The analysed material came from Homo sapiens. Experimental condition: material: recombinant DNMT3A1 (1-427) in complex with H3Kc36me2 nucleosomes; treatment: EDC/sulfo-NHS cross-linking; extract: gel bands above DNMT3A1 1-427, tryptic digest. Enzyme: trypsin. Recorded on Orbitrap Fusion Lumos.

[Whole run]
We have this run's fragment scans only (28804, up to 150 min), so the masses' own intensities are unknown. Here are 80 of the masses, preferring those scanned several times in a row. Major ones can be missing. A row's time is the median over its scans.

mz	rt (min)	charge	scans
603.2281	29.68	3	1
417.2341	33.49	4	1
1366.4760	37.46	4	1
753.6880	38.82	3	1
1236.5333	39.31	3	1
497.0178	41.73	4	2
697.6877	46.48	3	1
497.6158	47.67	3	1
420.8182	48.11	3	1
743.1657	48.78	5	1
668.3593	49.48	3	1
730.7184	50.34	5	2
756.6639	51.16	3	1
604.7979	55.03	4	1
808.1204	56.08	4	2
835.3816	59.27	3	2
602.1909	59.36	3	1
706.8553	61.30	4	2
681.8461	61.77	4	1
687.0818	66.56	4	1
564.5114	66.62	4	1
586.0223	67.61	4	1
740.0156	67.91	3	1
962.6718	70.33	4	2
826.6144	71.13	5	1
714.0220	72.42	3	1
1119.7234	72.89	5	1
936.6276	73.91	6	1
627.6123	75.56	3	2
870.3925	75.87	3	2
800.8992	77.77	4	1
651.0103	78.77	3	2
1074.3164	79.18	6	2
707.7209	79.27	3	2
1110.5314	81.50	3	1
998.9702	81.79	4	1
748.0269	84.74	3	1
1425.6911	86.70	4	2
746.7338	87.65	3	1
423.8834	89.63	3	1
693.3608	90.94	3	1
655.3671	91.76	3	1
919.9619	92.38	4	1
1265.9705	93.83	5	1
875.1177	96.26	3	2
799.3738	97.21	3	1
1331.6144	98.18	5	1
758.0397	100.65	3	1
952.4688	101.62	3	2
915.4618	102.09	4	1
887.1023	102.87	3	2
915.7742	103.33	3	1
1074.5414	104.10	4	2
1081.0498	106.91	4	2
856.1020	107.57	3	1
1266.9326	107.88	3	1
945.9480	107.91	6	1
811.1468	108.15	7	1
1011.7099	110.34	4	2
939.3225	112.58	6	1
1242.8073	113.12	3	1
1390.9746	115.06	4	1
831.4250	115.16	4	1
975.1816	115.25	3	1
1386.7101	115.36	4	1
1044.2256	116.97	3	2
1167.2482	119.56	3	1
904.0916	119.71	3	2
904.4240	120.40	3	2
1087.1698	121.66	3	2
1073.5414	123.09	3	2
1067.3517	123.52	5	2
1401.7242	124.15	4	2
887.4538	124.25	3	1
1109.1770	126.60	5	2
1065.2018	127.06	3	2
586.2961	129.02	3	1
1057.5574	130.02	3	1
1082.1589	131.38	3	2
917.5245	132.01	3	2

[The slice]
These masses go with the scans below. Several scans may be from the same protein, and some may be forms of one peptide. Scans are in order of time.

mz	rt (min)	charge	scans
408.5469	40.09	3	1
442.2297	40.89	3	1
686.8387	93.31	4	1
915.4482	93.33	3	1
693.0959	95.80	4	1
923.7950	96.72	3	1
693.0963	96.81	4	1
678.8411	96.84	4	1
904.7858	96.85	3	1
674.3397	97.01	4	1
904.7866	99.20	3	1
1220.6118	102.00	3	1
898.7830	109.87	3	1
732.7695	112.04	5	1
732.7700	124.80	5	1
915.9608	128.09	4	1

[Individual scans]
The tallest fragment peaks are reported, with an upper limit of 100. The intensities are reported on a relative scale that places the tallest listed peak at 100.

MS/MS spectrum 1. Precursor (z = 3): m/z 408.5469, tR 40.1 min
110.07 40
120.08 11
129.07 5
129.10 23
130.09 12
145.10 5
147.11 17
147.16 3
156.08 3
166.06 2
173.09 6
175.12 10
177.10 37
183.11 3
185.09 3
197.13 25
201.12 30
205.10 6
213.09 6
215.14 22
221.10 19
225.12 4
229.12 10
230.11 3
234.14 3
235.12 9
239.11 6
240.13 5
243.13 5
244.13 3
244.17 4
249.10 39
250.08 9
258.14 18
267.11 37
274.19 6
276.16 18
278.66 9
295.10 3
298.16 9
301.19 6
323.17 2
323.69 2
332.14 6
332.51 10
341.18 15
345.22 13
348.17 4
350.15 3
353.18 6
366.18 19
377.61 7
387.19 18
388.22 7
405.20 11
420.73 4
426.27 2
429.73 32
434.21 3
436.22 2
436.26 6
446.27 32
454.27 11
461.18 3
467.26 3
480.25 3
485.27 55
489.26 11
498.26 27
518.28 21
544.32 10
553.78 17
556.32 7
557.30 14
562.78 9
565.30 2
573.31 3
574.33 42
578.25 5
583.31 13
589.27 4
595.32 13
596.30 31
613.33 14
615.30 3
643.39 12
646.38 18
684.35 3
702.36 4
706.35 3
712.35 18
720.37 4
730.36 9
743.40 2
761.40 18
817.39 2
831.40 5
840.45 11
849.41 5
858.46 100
Peak identities: y1 147.11, y2 276.16, y3 405.20, y4 518.28, y5 646.38, y5^2+ 323.69, y6 761.40, y7 858.46, y7^2+ 429.73, y8^2+ 498.26, y8^3+ 332.51, y9^2+ 562.78, b2 229.12, b3 366.18, b5 578.25, b6 706.35, y1-18 129.10, y1-17 130.09, y2-18 258.14, y3-18 387.19, y6-18 743.40, y7-18 840.45, y7-18^2+ 420.73, y8-18^2+ 489.26, y9-18^2+ 553.78, b3-18 348.17, a2 201.12, int. PDK 341.18, int. HPD 350.15, int. PDKL 454.27, int. PDKLE 583.31, int. PDKLEE 712.35, imm H 110.07
Assignment: VEHPDKLEEK
P(correct): 99%

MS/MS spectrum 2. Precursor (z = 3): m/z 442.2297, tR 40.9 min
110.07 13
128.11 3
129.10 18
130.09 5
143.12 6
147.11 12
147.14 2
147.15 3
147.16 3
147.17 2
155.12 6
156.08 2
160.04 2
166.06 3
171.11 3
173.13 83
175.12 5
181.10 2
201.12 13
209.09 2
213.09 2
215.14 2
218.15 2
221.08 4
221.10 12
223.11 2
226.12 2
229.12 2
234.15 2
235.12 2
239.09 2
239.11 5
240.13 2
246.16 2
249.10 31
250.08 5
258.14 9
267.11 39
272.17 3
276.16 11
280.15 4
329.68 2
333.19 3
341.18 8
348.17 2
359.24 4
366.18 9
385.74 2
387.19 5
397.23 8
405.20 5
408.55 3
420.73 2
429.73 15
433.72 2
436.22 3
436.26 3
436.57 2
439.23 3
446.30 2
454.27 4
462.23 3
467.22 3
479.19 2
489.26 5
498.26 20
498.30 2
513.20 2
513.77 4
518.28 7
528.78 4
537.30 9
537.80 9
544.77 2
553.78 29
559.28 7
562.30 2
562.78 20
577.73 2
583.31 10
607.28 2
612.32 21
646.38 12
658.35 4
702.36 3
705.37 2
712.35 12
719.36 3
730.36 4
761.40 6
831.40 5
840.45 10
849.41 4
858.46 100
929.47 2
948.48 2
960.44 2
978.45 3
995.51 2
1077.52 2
Against scan 1, this peptide measures about 101.05 Da heavier. Shared peaks include that scan's y3, y4, y5, y6, y7, y7^2+, y8^2+ and y9^2+. Shifted by that mass: scan 1's b3 to 467.22 (b4 here).
Peak identities: y1 147.11, y2 276.16, y3 405.20, y4 518.28, y5 646.38, y6 761.40, y7 858.46, y7^2+ 429.73, y8 995.51, y8^2+ 498.26, y9^2+ 562.78, y10^2+ 612.32, y10^3+ 408.55, b2 201.12, b4 467.22, y1-18 129.10, y1-17 130.09, y2-18 258.14, y3-18 387.19, y7-18 840.45, y7-18^2+ 420.73, y8-18^2+ 489.26, y9-18^2+ 553.78, a2 173.13, a4 439.23, p-18^3+ 436.22, int. PD 213.09, int. VE 229.12, int. HP 235.12, int. EH-28 239.11, int. EH-18 249.10, int. EH 267.11, int. PDK 341.18, int. VEH-18 348.17, int. VEH 366.18, int. PDKL 454.27, int. EHPD 479.19, int. PDKLE 583.31, int. PDKLEE 712.35, imm H 110.07
Assignment: TVEHPDKLEEK
P(correct): 99%

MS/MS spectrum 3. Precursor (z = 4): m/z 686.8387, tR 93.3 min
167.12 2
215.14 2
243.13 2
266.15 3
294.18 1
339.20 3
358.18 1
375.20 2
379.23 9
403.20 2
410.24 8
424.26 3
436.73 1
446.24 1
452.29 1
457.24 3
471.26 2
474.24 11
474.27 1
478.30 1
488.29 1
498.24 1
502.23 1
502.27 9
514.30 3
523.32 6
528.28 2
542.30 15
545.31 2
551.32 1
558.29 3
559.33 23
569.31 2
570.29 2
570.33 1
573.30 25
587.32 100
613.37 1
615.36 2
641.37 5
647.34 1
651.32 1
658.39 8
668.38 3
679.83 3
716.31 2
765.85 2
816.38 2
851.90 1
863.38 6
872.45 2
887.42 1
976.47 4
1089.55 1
Peak identities: y4 498.24, y5 716.31, y6 863.38, y7 976.47, y8 1089.55, y10^2+ 651.32, y11^2+ 679.83, y13^2+ 765.85, y14^2+ 816.38, y15^2+ 851.90, y16^2+ 887.42, b2 243.13, b5 647.34, b7 872.45, b7^2+ 436.73, a2 215.14
Assignment: LEEKFPQVAATGDGPDIIFW(diox)AHDR
P(correct): 40%
Close rivals: another sequence or form (60%)

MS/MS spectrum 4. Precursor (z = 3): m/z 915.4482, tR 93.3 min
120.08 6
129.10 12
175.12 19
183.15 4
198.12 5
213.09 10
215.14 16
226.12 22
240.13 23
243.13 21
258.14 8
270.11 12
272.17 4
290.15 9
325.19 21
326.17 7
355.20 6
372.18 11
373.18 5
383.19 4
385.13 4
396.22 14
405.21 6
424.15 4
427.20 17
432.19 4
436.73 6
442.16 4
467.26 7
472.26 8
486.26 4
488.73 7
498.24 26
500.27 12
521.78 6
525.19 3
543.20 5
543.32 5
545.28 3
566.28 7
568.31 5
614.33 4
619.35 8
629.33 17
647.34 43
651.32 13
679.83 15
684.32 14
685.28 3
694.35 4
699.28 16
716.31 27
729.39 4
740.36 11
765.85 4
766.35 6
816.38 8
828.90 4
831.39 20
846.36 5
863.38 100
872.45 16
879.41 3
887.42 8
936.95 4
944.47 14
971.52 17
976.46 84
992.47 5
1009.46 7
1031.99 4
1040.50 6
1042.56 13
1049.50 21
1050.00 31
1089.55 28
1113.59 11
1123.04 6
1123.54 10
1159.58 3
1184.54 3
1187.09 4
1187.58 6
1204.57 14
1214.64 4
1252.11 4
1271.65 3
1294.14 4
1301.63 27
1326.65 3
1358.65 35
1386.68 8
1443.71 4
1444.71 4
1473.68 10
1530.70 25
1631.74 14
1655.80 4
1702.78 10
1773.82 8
Peak identities: y1 175.12, y2 290.15, y3 427.20, y4 498.24, y5 716.31, y6 863.38, y6^2+ 432.19, y7 976.46, y7^2+ 488.73, y8 1089.55, y8^2+ 545.28, y9 1204.57, y10 1301.63, y10^2+ 651.32, y11 1358.65, y11^2+ 679.83, y12 1473.68, y13 1530.70, y13^2+ 765.85, y14 1631.74, y14^2+ 816.38, y15 1702.78, y16 1773.82, y16^2+ 887.42, y17^2+ 936.95, y19^2+ 1049.50, y20^2+ 1123.04, y21^2+ 1187.09, b2 243.13, b3 372.18, b4 500.27, b5 647.34, b7 872.45, b7^2+ 436.73, b8 971.52, b8^2+ 486.26, b9 1042.56, b9^2+ 521.78, b10 1113.59, b11 1214.64, b13 1386.68, b14 1443.71, b16 1655.80, b21^2+ 1159.58, y5-17 699.28, y6-17 846.36, y18-17^2+ 992.47, y19-18^2+ 1040.50, b5-18 629.33, a2 215.14, a5 619.35, int. PQ-28 198.12, int. PD 213.09, int. PQ 226.12, int. EK-18 240.13, int. EK 258.14, int. DGP 270.11, int. PQV 325.19, int. PDI 326.17, int. FPQ 373.18, int. GPDI 383.19, int. DGPD 385.13, int. PQVA 396.22, int. EKF 405.21, int. PQVAA 467.26, int. FPQV 472.26, imm F 120.08, y13^2+ isotope 766.35, y19^2+ isotope 1050.00, y20^2+ isotope 1123.54, y21^2+ isotope 1187.58, b14 isotope 1444.71
Assignment: LEEKFPQVAATGDGPDIIFW(diox)AHDR
P(correct): 90%

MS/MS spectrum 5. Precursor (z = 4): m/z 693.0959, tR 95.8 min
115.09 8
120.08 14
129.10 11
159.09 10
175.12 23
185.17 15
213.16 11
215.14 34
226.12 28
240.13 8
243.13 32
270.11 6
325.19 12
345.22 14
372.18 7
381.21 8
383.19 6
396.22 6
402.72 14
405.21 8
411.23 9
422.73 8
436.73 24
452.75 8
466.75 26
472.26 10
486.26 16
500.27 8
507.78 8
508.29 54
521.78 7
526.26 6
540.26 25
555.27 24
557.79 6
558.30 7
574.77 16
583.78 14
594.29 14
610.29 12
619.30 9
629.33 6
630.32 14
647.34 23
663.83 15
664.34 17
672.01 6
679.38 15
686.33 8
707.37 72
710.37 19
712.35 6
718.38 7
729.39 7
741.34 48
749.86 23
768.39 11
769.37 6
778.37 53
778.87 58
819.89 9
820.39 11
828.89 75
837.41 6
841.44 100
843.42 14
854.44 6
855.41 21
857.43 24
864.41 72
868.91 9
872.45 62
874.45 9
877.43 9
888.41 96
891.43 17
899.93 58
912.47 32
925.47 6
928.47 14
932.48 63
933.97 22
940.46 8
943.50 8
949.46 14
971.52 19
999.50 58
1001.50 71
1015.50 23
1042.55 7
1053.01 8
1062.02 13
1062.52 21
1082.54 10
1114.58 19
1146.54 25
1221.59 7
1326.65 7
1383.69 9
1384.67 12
Peak identities: y1 175.12, y4 555.27, y5 741.34, y6 888.41, y7 1001.50, y8 1114.58, y8^2+ 557.79, y10 1326.65, y10^2+ 663.83, y11 1383.69, y12^2+ 749.86, y13^2+ 778.37, y14^2+ 828.89, y15^2+ 864.41, y16^2+ 899.93, y17^2+ 949.46, y19^2+ 1062.02, b2 243.13, b3 372.18, b4 500.27, b5 647.34, b7 872.45, b7^2+ 436.73, b8 971.52, b8^2+ 486.26, b9 1042.55, b9^2+ 521.78, y13-18^2+ 769.37, y15-18^2+ 855.41, y17-18^2+ 940.46, y19-18^2+ 1053.01, b5-18 629.33, b7-18 854.44, b16-17^2+ 819.89, b18-18^2+ 932.48, a2 215.14, int. PQ 226.12, int. DGP 270.11, int. PQV 325.19, int. GPDI 383.19, int. PQVA 396.22, int. EKF 405.21, imm F 120.08, imm W 159.09, y8^2+ isotope 558.30, y10^2+ isotope 664.34, y13^2+ isotope 778.87, b16-17^2+ isotope 820.39, y19^2+ isotope 1062.52
Assignment: LEEKFPQVAATGDGPDIIFWAH(cam)DR
P(correct): 40%
Close rivals: LEEKFPQVAATGDGPDIIFWAHD(cam)R (35%); another sequence or form (25%)

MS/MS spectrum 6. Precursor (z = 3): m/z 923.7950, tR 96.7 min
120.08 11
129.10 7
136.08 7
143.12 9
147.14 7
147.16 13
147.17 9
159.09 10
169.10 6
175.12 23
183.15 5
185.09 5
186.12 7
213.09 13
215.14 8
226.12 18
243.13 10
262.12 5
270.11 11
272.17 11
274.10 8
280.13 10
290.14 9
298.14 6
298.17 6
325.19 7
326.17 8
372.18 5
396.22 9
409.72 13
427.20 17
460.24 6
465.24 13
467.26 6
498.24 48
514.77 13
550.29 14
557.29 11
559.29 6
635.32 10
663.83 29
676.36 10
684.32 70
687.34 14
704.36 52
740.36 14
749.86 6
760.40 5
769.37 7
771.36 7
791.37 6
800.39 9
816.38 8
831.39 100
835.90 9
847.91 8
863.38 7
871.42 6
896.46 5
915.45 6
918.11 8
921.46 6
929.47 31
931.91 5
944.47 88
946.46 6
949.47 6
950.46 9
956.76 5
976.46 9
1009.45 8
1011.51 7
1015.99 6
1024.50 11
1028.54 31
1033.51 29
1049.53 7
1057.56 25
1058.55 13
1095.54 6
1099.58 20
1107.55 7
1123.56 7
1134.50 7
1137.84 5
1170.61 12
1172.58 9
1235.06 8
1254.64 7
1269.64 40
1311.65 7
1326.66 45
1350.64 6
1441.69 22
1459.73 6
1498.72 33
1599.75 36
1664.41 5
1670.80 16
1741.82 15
Relative to scan 4, this peptide measures about 25.04 Da heavier. The peaks in common include that scan's b2, b3, y1, y2, y3 and y4. Moved by the same mass, divided by the ion's charge: that scan's y10 to 1326.66 (y11 here), y10^2+ to 663.83 (y11^2+ here), y12 to 1498.72 (y13 here).
Peak identities: y1 175.12, y2 290.14, y3 427.20, y4 498.24, y5 684.32, y6 831.39, y7 944.47, y8 1057.56, y9 1172.58, y10 1269.64, y10^2+ 635.32, y11 1326.66, y11^2+ 663.83, y12 1441.69, y13 1498.72, y13^2+ 749.86, y14 1599.75, y14^2+ 800.39, y15 1670.80, y15^2+ 835.90, y16 1741.82, y16^2+ 871.42, y19^2+ 1033.51, b2 243.13, b3 372.18, b4 557.29, b5 704.36, b7 929.47, b7^2+ 465.24, b8 1028.54, b8^2+ 514.77, b9 1099.58, b9^2+ 550.29, b10 1170.61, y14-18^2+ 791.37, y18-17^2+ 976.46, y19-18^2+ 1024.50, b5-17 687.34, b8-17 1011.51, b11-17 1254.64, b12-17 1311.65, b16-18^2+ 847.91, a2 215.14, a5 676.36, p-17^3+ 918.11, int. PD-28 185.09, int. PD 213.09, int. PQ 226.12, int. DGP 270.11, int. TGD 274.10, int. PQV 325.19, int. PDI 326.17, int. PQVA 396.22, int. PQVAA 467.26, int. EK(cam)FP 559.29, imm F 120.08, imm W 159.09
Assignment: LEEK(cam)FPQVAATGDGPDIIFWAHDR
P(correct): 70%
Close rivals: another sequence or form (30%)

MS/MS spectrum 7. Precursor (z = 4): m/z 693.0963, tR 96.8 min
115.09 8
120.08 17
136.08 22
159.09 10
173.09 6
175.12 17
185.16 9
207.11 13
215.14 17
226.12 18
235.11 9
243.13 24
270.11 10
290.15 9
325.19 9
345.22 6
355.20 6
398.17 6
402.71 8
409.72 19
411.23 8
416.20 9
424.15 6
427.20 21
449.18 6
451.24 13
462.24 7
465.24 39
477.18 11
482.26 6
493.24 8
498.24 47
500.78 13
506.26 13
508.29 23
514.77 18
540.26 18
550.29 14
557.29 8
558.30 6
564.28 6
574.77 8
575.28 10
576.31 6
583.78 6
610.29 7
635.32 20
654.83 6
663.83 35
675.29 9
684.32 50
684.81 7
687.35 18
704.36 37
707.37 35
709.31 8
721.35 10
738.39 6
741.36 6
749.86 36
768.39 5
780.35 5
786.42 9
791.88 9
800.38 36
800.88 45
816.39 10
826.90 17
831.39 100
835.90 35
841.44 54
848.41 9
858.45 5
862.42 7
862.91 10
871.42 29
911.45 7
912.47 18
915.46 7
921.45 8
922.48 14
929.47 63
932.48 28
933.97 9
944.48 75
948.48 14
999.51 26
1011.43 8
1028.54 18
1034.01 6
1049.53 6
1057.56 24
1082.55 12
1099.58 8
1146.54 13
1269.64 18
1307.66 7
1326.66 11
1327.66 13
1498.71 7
Against scan 4, the neutral mass is about 25.03 Da heavier. Recurring here: scan 4's b2, y1, y2, y3 and y4. Moved by the same mass, divided by the ion's charge: that scan's y10 to 1326.66 (y11 here), y10^2+ to 663.83 (y11^2+ here), y12 to 1498.71 (y13 here).
Peak identities: y1 175.12, y2 290.15, y3 427.20, y4 498.24, y5 684.32, y6 831.39, y6^2+ 416.20, y7 944.48, y8 1057.56, y10 1269.64, y10^2+ 635.32, y11 1326.66, y11^2+ 663.83, y12^2+ 721.35, y13 1498.71, y13^2+ 749.86, y14^2+ 800.38, y15^2+ 835.90, y16^2+ 871.42, b2 243.13, b4 557.29, b5 704.36, b7 929.47, b7^2+ 465.24, b8 1028.54, b8^2+ 514.77, b9 1099.58, b9^2+ 550.29, y11-18^2+ 654.83, y15-18^2+ 826.90, y16-18^2+ 862.42, y16-17^2+ 862.91, b4-17 540.26, b7-18 911.45, b8-17^2+ 506.26, b9-17 1082.55, a2 215.14, int. AT 173.09, int. PQ 226.12, int. DGP 270.11, int. PQV 325.19, int. EK(cam)F 462.24, int. K(cam)FPQ 558.30, imm F 120.08, imm W 159.09, y14^2+ isotope 800.88, y11 isotope 1327.66
Assignment: LEEK(cam)FPQVAATGDGPDIIFWAHDR
P(correct): 55%
Close rivals: LEE(cam)KFPQVAATGDGPDIIFWAHDR (20%); another sequence or form (25%)

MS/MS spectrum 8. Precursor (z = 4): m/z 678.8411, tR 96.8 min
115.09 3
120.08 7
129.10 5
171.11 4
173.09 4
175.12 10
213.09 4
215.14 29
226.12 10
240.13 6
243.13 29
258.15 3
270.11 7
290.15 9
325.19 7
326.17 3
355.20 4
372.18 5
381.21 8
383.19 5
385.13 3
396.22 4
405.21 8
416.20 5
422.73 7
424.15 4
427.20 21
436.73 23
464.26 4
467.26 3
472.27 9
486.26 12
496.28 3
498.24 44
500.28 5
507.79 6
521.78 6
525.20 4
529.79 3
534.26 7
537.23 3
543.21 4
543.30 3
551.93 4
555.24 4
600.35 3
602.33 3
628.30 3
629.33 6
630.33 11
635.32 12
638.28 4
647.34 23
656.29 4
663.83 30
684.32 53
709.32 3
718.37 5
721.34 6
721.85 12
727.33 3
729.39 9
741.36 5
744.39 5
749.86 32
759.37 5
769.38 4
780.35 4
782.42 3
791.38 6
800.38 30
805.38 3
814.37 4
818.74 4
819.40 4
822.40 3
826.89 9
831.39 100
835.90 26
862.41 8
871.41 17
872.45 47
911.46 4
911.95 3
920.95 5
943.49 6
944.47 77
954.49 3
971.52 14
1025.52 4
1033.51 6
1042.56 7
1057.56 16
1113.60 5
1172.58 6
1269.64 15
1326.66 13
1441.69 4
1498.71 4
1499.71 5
Against scan 4, this peptide measures about 31.99 Da lighter. Recurring here: that scan's b8^2+, b9, b9^2+, b10, y1, y2, y3 and y4. Moved by the same mass, divided by the ion's charge: scan 4's y5 to 684.32, y6 to 831.39, y6^2+ to 416.20, y7 to 944.47, y8 to 1057.56.
Peak identities: y1 175.12, y2 290.15, y3 427.20, y4 498.24, y5 684.32, y6 831.39, y6^2+ 416.20, y7 944.47, y8 1057.56, y9 1172.58, y10 1269.64, y10^2+ 635.32, y11 1326.66, y11^2+ 663.83, y12 1441.69, y12^2+ 721.34, y13 1498.71, y13^2+ 749.86, y14^2+ 800.38, y15^2+ 835.90, y16^2+ 871.41, y17^2+ 920.95, y19^2+ 1033.51, b2 243.13, b3 372.18, b4 500.28, b5 647.34, b6 744.39, b7 872.45, b7^2+ 436.73, b8 971.52, b8^2+ 486.26, b9 1042.56, b9^2+ 521.78, b10 1113.60, y6-17 814.37, y14-18^2+ 791.38, y15-18^2+ 826.89, y16-18^2+ 862.41, y17-18^2+ 911.95, b5-18 629.33, b8-17 954.49, b16-18^2+ 819.40, a2 215.14, int. VA 171.11, int. AT 173.09, int. PD 213.09, int. PQ 226.12, int. EK-18 240.13, int. EK 258.15, int. DGP 270.11, int. PQV 325.19, int. PDI 326.17, int. GPDI 383.19, int. DGPD 385.13, int. PQVA 396.22, int. EKF 405.21, int. PQVAA 467.26, int. EEKF 534.26, imm F 120.08, y13 isotope 1499.71
Assignment: LEEKFPQVAATGDGPDIIFWAHDR
P(correct): 99%

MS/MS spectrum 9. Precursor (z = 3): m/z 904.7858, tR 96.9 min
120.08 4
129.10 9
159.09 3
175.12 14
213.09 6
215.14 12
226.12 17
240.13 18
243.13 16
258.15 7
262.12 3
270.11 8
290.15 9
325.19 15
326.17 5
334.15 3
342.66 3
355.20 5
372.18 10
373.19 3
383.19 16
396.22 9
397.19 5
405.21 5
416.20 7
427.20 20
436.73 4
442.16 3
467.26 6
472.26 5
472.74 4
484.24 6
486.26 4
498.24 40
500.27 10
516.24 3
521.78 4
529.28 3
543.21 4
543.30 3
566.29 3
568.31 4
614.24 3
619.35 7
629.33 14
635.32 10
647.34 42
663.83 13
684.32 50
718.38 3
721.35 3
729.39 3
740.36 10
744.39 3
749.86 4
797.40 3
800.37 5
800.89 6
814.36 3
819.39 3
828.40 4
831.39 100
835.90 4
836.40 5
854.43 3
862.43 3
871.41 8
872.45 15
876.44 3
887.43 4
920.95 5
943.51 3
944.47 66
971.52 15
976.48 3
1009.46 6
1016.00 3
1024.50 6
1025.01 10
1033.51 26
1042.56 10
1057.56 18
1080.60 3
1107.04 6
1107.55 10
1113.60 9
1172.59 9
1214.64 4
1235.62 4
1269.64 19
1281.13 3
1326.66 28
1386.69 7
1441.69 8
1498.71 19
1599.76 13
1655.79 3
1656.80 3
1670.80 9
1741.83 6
The same neutral mass as scan 8, at another charge and at about the same time. The peaks in common include scan 8's y12, y12^2+, y13, y13^2+, y15^2+, y16^2+, y17^2+ and y19^2+.
Peak identities: y1 175.12, y2 290.15, y3 427.20, y4 498.24, y5 684.32, y5^2+ 342.66, y6 831.39, y6^2+ 416.20, y7 944.47, y7^2+ 472.74, y8 1057.56, y8^2+ 529.28, y9 1172.59, y10 1269.64, y10^2+ 635.32, y11 1326.66, y11^2+ 663.83, y12 1441.69, y12^2+ 721.35, y13 1498.71, y13^2+ 749.86, y14 1599.76, y15 1670.80, y15^2+ 835.90, y16 1741.83, y16^2+ 871.41, y17^2+ 920.95, y19^2+ 1033.51, y20^2+ 1107.04, y22^2+ 1235.62, b2 243.13, b3 372.18, b4 500.27, b5 647.34, b6 744.39, b7 872.45, b7^2+ 436.73, b8 971.52, b8^2+ 486.26, b9 1042.56, b9^2+ 521.78, b10 1113.60, b11 1214.64, b13 1386.69, b16 1655.79, b16^2+ 828.40, y5-17^2+ 334.15, y6-17 814.36, y18-17^2+ 976.48, y19-18^2+ 1024.50, y19-17^2+ 1025.01, b5-18 629.33, b16-18^2+ 819.39, a2 215.14, a5 619.35, int. PD 213.09, int. PQ 226.12, int. EK-18 240.13, int. EK 258.15, int. DGP 270.11, int. PQV 325.19, int. PDI 326.17, int. FPQ 373.19, int. GPDI 383.19, int. PQVA 396.22, int. EKF 405.21, int. PQVAA 467.26, int. FPQV 472.26, int. PQVAAT 568.31, imm F 120.08, imm W 159.09, y15^2+ isotope 836.40, y20^2+ isotope 1107.55, b16 isotope 1656.80
Assignment: LEEKFPQVAATGDGPDIIFWAHDR
P(correct): 99%

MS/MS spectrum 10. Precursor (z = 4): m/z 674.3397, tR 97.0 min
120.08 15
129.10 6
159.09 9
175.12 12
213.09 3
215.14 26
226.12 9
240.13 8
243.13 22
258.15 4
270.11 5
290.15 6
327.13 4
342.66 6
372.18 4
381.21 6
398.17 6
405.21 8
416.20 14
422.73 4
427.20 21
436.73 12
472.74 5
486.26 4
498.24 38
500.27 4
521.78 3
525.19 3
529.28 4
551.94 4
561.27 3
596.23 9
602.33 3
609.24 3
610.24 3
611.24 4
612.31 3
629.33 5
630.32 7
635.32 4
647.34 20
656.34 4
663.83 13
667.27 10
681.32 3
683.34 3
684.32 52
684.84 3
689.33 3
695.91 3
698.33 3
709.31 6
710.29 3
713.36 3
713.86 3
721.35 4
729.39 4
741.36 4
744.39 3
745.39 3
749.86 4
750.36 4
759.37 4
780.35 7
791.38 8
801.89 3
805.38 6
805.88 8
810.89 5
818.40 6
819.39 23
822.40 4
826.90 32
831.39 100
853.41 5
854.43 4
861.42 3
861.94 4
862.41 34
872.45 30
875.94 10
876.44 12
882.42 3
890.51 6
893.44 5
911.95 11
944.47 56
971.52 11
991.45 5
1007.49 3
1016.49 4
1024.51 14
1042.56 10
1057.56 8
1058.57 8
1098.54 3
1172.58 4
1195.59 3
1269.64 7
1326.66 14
Compared with scan 8, this peptide measures about 18.01 Da lighter. Recurring here: that scan's y8, y9, y10, y10^2+, y11, y11^2+, y12^2+ and y13^2+. Shifted by that mass, divided by the ion's charge: scan 8's y14^2+ to 791.38, y15^2+ to 826.90, y16^2+ to 862.41, y17^2+ to 911.95, y19^2+ to 1024.51.
Peak identities: y1 175.12, y2 290.15, y3 427.20, y4 498.24, y5 684.32, y5^2+ 342.66, y6 831.39, y6^2+ 416.20, y7 944.47, y7^2+ 472.74, y8 1057.56, y8^2+ 529.28, y9 1172.58, y10 1269.64, y10^2+ 635.32, y11 1326.66, y11^2+ 663.83, y12^2+ 721.35, y13^2+ 749.86, y14^2+ 791.38, y15^2+ 826.90, y16^2+ 862.41, y17^2+ 911.95, y19^2+ 1024.51, y19^3+ 683.34, b2 243.13, b3 372.18, b4 500.27, b5 647.34, b6 744.39, b7 872.45, b7^2+ 436.73, b8 971.52, b8^2+ 486.26, b9 1042.56, b9^2+ 521.78, b13^2+ 684.84, b14^2+ 713.36, b16^2+ 819.39, b17^2+ 875.94, y16-18^2+ 853.41, b5-18 629.33, a2 215.14, int. PD 213.09, int. PQ 226.12, int. EK-18 240.13, int. EK 258.15, int. DGP 270.11, int. AT(-h2o)GD 327.13, int. EKF 405.21, imm F 120.08, imm W 159.09, b14^2+ isotope 713.86, y13^2+ isotope 750.36, b17^2+ isotope 876.44, y8 isotope 1058.57
Assignment: LEEKFPQVAAT(-h2o)GDGPDIIFWAHDR
P(correct): 85%
Close rivals: another sequence or form (15%)

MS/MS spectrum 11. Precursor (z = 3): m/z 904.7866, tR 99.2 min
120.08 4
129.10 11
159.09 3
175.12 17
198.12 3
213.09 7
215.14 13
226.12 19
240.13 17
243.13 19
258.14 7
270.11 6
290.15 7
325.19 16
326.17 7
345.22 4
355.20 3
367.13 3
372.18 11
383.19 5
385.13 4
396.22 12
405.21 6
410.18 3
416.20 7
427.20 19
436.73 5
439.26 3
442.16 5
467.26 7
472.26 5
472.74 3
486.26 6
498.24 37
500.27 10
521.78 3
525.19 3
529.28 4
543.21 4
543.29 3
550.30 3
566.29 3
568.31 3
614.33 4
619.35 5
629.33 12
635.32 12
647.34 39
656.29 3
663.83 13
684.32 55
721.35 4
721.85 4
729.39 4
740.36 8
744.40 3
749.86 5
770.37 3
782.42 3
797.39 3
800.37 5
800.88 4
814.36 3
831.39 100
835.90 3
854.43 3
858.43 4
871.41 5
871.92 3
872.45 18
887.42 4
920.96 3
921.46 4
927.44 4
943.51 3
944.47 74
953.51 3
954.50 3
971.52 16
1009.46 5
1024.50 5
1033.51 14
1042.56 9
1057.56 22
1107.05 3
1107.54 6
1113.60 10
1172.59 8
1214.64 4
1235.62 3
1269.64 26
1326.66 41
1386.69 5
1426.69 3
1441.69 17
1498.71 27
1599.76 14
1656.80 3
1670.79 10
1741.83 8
Same precursor as scan 9, but 2 min later. Recurring here: scan 9's y14, y15, y15^2+, y16, y17^2+, y19^2+, y20^2+ and y22^2+.
Peak identities: y1 175.12, y2 290.15, y3 427.20, y4 498.24, y5 684.32, y6 831.39, y6^2+ 416.20, y7 944.47, y7^2+ 472.74, y8 1057.56, y8^2+ 529.28, y9 1172.59, y10 1269.64, y10^2+ 635.32, y11 1326.66, y11^2+ 663.83, y12 1441.69, y12^2+ 721.35, y13 1498.71, y13^2+ 749.86, y14 1599.76, y15 1670.79, y15^2+ 835.90, y16 1741.83, y17^2+ 920.96, y19^2+ 1033.51, y20^2+ 1107.05, y22^2+ 1235.62, b2 243.13, b3 372.18, b4 500.27, b5 647.34, b6 744.40, b7 872.45, b7^2+ 436.73, b8 971.52, b8^2+ 486.26, b9 1042.56, b9^2+ 521.78, b10 1113.60, b11 1214.64, b13 1386.69, y3-17 410.18, y6-17 814.36, y7-17 927.44, y19-18^2+ 1024.50, b5-18 629.33, b8-18 953.51, b14-17 1426.69, a2 215.14, a5 619.35, int. PQ-28 198.12, int. PD 213.09, int. PQ 226.12, int. EK-18 240.13, int. EK 258.14, int. DGP 270.11, int. PQV 325.19, int. PDI 326.17, int. GPDI 383.19, int. DGPD 385.13, int. PQVA 396.22, int. EKF 405.21, int. PQVAA 467.26, int. FPQV 472.26, int. PQVAAT 568.31, imm F 120.08, imm W 159.09, y12^2+ isotope 721.85, y17^2+ isotope 921.46, y20^2+ isotope 1107.54
Assignment: LEEKFPQVAATGDGPDIIFWAHDR
P(correct): 99%

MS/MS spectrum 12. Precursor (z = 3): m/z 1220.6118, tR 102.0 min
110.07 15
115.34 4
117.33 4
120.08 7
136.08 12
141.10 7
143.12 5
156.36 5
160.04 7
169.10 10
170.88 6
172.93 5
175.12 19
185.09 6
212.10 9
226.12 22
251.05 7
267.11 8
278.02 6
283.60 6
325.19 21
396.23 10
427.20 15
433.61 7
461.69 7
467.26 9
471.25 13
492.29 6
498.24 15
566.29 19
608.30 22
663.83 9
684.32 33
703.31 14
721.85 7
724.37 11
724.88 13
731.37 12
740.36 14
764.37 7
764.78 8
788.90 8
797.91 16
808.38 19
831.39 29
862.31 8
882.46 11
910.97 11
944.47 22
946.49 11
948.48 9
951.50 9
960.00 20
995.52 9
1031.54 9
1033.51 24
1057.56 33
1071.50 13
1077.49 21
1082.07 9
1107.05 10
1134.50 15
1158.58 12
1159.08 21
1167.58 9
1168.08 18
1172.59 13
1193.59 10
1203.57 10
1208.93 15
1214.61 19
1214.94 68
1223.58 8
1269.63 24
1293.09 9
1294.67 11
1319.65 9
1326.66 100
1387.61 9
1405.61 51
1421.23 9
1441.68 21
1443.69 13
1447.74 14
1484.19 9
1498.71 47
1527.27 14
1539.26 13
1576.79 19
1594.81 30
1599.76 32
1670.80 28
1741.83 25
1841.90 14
Against scan 11, this peptide measures about 947.48 Da heavier. Recurring here: that scan's y11^2+, y12, y13, y14, y15, y16, y19^2+ and y20^2+. Shifted by that mass, divided by the ion's charge: that scan's b3 to 1319.65 (b11 here), b4 to 1447.74 (b12 here), b5 to 1594.81 (b13 here), b8^2+ to 960.00 (b16^2+ here), b9^2+ to 995.52 (b17^2+ here).
Peak identities: y1 175.12, y3 427.20, y4 498.24, y5 684.32, y6 831.39, y7 944.47, y8 1057.56, y9 1172.59, y10 1269.63, y11 1326.66, y11^2+ 663.83, y12 1441.68, y13 1498.71, y14 1599.76, y15 1670.80, y16 1741.83, y19^2+ 1033.51, y20^2+ 1107.05, b4 471.25, b5 608.30, b8 948.48, b11 1319.65, b12 1447.74, b12^2+ 724.37, b13 1594.81, b13^2+ 797.91, b16^2+ 960.00, b17^2+ 995.52, b21^2+ 1167.58, b13-18 1576.79, b13-18^2+ 788.90, b21-18^2+ 1158.58, b21-17^2+ 1159.08, p-18^3+ 1214.61, p-17^3+ 1214.94, int. PQ 226.12, int. EH 267.11, int. PQV 325.19, int. PQVA 396.23, int. PQVAA 467.26, imm H 110.07, imm F 120.08, b12^2+ isotope 724.88
Assignment: (ac)-VTVEHPDKLEEKFPQVAATGDGPDIIFWAHDR
P(correct): 60%
Close rivals: VTVEHPDK(ac)LEEKFPQVAATGDGPDIIFWAHDR (15%); another sequence or form (25%)

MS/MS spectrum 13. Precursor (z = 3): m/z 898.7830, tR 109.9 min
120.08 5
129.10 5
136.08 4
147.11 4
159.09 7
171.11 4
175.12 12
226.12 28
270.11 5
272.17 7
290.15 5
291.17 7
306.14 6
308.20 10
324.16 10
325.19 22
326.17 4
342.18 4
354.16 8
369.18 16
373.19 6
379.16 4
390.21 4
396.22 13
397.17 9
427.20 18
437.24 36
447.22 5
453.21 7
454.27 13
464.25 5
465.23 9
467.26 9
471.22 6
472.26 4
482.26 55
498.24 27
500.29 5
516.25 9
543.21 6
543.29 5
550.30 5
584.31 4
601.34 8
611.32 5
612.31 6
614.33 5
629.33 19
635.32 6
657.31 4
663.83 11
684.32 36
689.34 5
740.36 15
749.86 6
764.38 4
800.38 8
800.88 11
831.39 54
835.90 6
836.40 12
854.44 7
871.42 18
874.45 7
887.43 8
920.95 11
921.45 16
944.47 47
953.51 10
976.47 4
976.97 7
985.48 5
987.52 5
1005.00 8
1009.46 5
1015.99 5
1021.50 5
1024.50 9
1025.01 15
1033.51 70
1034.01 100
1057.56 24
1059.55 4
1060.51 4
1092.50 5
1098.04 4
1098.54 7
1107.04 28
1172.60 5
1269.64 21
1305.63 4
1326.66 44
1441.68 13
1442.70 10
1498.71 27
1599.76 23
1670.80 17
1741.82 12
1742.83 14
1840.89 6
Peak identities: y1 175.12, y2 290.15, y3 427.20, y4 498.24, y5 684.32, y6 831.39, y7 944.47, y8 1057.56, y10 1269.64, y10^2+ 635.32, y11 1326.66, y11^2+ 663.83, y12 1441.68, y13 1498.71, y13^2+ 749.86, y14 1599.76, y14^2+ 800.38, y15 1670.80, y15^2+ 835.90, y16 1741.82, y16^2+ 871.42, y17 1840.89, y17^2+ 920.95, y19^2+ 1033.51, y20^2+ 1107.04, b3 354.16, b4 482.26, b5 629.33, b7 854.44, b8 953.51, y18-17^2+ 976.47, y19-18^2+ 1024.50, y20-18^2+ 1098.04, b4-18 464.25, b4-17 465.23, b5-18 611.32, b5-17 612.31, a3 326.17, a4 454.27, a5 601.34, int. VA 171.11, int. PQ 226.12, int. DGP 270.11, int. PQV 325.19, int. E(-h2o)EK 369.18, int. FPQ 373.19, int. PQVA 396.22, int. PQVAA 467.26, int. FPQV 472.26, int. E(-h2o)EKF 516.25, imm F 120.08, imm W 159.09, y14^2+ isotope 800.88, y17^2+ isotope 921.45, y18-17^2+ isotope 976.97, y19-18^2+ isotope 1025.01, y19^2+ isotope 1034.01, y20-18^2+ isotope 1098.54, y16 isotope 1742.83
Assignment: LE(-h2o)EKFPQVAATGDGPDIIFWAHDR
P(correct): 30%
Close rivals: LEE(-h2o)KFPQVAATGDGPDIIFWAHDR (30%); another sequence or form (40%)

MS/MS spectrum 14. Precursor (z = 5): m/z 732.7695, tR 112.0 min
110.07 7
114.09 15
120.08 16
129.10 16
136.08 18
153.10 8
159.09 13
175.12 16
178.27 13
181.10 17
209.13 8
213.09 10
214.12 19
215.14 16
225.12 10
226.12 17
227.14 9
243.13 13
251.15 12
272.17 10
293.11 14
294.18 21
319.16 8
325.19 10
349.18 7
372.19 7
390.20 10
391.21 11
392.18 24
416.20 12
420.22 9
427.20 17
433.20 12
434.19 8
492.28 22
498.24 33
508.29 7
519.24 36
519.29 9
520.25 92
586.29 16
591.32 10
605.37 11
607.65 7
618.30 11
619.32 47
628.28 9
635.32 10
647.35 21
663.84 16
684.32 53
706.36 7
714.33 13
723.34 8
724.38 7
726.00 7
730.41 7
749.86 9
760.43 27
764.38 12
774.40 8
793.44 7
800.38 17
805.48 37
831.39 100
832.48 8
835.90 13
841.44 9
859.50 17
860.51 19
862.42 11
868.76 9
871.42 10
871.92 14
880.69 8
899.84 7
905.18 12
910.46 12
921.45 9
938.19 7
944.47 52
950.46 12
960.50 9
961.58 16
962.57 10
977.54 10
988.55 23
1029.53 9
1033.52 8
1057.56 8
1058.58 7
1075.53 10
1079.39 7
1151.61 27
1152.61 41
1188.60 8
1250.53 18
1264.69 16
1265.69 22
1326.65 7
Compared with scan 11, this peptide measures about 947.47 Da heavier. Shared peaks include that scan's y7, y8, y10^2+, y11, y11^2+, y13^2+, y15^2+ and y19^2+. Shifted by that mass, divided by the ion's charge: that scan's b7^2+ to 910.46 (b15^2+ here).
Peak identities: y1 175.12, y3 427.20, y4 498.24, y5 684.32, y6 831.39, y6^2+ 416.20, y7 944.47, y8 1057.56, y10^2+ 635.32, y11 1326.65, y11^2+ 663.84, y13^2+ 749.86, y14^2+ 800.38, y15^2+ 835.90, y16^2+ 871.42, y19^2+ 1033.52, b2 243.13, b12^2+ 724.38, b15^2+ 910.46, y16-18^2+ 862.42, b2-18 225.12, a1 114.09, a2 215.14, int. PQV 325.19, imm H 110.07, imm F 120.08, imm W 159.09, y16^2+ isotope 871.92
Assignment: (ac)-VTVEHPDKLEEKFPQVAATGDGPDIIFWAHDR
P(correct): 85%
Close rivals: another sequence or form (15%)

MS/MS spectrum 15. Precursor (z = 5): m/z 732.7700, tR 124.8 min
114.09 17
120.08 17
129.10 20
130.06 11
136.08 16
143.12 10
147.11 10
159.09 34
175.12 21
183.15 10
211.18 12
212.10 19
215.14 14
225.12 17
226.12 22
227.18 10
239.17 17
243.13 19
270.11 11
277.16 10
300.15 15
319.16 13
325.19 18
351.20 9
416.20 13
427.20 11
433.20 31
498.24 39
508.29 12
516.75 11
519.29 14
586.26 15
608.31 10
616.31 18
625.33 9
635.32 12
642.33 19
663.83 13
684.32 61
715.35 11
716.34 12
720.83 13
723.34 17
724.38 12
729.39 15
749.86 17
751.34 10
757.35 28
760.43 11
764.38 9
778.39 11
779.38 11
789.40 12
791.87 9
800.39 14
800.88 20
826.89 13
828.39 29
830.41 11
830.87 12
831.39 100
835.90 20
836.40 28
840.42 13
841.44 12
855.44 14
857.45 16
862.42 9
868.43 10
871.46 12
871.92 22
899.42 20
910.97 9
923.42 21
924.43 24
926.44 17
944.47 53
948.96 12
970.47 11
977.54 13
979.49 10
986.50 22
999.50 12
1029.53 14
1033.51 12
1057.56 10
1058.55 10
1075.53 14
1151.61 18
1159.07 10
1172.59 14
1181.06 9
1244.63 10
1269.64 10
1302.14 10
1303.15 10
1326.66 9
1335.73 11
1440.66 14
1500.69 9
Same precursor as scan 14, but 13 min later. Shared peaks include scan 14's y8, y10^2+, y11, y11^2+, y13^2+, y14^2+, y15^2+ and y19^2+.
Peak identities: y1 175.12, y3 427.20, y4 498.24, y5 684.32, y6 831.39, y6^2+ 416.20, y7 944.47, y8 1057.56, y9 1172.59, y10 1269.64, y10^2+ 635.32, y11 1326.66, y11^2+ 663.83, y13^2+ 749.86, y14^2+ 800.39, y15^2+ 835.90, y19^2+ 1033.51, b2 243.13, b5 608.31, b12^2+ 724.38, b23^2+ 1244.63, b24^2+ 1302.14, b24^3+ 868.43, y14-17^2+ 791.87, y15-18^2+ 826.89, y16-18^2+ 862.42, b2-18 225.12, b13-17^2+ 789.40, b17-18^2+ 986.50, b21-17^2+ 1159.07, a1 114.09, a2 215.14, int. PQ 226.12, int. II 227.18, int. DGP 270.11, int. PQV 325.19, imm F 120.08, imm W 159.09, y15^2+ isotope 836.40
Assignment: (ac)-VTVEHPDKLEEKFPQVAATGDGPDIIFWAHDR
P(correct): 85%
Close rivals: another sequence or form (15%)

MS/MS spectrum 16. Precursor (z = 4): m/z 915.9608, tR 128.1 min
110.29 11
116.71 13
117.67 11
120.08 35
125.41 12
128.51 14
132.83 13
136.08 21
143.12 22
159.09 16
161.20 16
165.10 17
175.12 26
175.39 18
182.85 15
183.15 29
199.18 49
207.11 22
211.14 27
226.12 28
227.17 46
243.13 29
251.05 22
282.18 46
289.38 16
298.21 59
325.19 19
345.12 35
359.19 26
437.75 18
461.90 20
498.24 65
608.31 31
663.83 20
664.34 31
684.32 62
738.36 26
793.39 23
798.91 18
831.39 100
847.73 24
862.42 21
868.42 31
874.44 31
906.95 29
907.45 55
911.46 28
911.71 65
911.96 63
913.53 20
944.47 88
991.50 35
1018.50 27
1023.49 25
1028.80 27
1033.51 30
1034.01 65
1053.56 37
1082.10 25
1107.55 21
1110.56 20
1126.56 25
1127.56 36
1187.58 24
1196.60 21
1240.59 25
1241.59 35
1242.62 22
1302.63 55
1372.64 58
Peak identities: y1 175.12, y4 498.24, y5 684.32, y6 831.39, y7 944.47, y11^2+ 663.83, y19^2+ 1033.51, y20^3+ 738.36, b20^2+ 1110.56, b22^2+ 1196.60, b24^2+ 1302.63, y16-18^2+ 862.42, b2-18 226.12, b3-18 325.19, b22-18^2+ 1187.58, p-18^4+ 911.46, p-17^4+ 911.71, imm F 120.08, imm W 159.09, y11^2+ isotope 664.34, p-17^4+ isotope 911.96, y19^2+ isotope 1034.01
Assignment: (carb)-VTVEHPDKLEEKFPQVAATGDGPDIIFWAHDR
P(correct): 20%
Close rivals: VTVEHPDK(carb)LEEKFPQVAATGDGPDIIFWAHDR (5%); another sequence or form (75%)

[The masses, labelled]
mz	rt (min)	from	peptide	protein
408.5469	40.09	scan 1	VEHPDKLEEK	malE
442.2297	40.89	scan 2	TVEHPDKLEEK	malE
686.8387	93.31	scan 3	LEEKFPQVAATGDGPDIIFW(diox)AHDR (only a guess)	malE, if the peptide is right
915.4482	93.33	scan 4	LEEKFPQVAATGDGPDIIFW(diox)AHDR	malE
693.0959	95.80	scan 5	LEEKFPQVAATGDGPDIIFWAH(cam)DR (only a guess)	malE, if the peptide is right
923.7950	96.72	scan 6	LEEK(cam)FPQVAATGDGPDIIFWAHDR (uncertain)	malE, if the peptide is right
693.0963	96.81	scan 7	LEEK(cam)FPQVAATGDGPDIIFWAHDR (uncertain)	malE, if the peptide is right
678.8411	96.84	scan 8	LEEKFPQVAATGDGPDIIFWAHDR	malE
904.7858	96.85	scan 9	LEEKFPQVAATGDGPDIIFWAHDR	malE
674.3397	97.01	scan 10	LEEKFPQVAAT(-h2o)GDGPDIIFWAHDR	malE
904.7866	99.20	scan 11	LEEKFPQVAATGDGPDIIFWAHDR	malE
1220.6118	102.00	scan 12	(ac)-VTVEHPDKLEEKFPQVAATGDGPDIIFWAHDR (uncertain)	malE, if the peptide is right
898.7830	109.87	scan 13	LE(-h2o)EKFPQVAATGDGPDIIFWAHDR (only a guess)	malE, if the peptide is right
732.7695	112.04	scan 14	(ac)-VTVEHPDKLEEKFPQVAATGDGPDIIFWAHDR	malE
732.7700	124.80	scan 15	(ac)-VTVEHPDKLEEKFPQVAATGDGPDIIFWAHDR	malE
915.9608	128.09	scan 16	(carb)-VTVEHPDKLEEKFPQVAATGDGPDIIFWAHDR (only a guess)	malE, if the peptide is right

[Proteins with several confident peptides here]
- Scans 1, 2, 4, 8, 9, 10, 11, 14 and 15: 4 peptides of Maltose/maltodextrin-binding periplasmic protein (malE, P0AEX9, Escherichia coli). These scans cover residues 61-92 of its 396 residues. Scans 3, 5, 6, 7, 12, 13 and 16 may belong here too.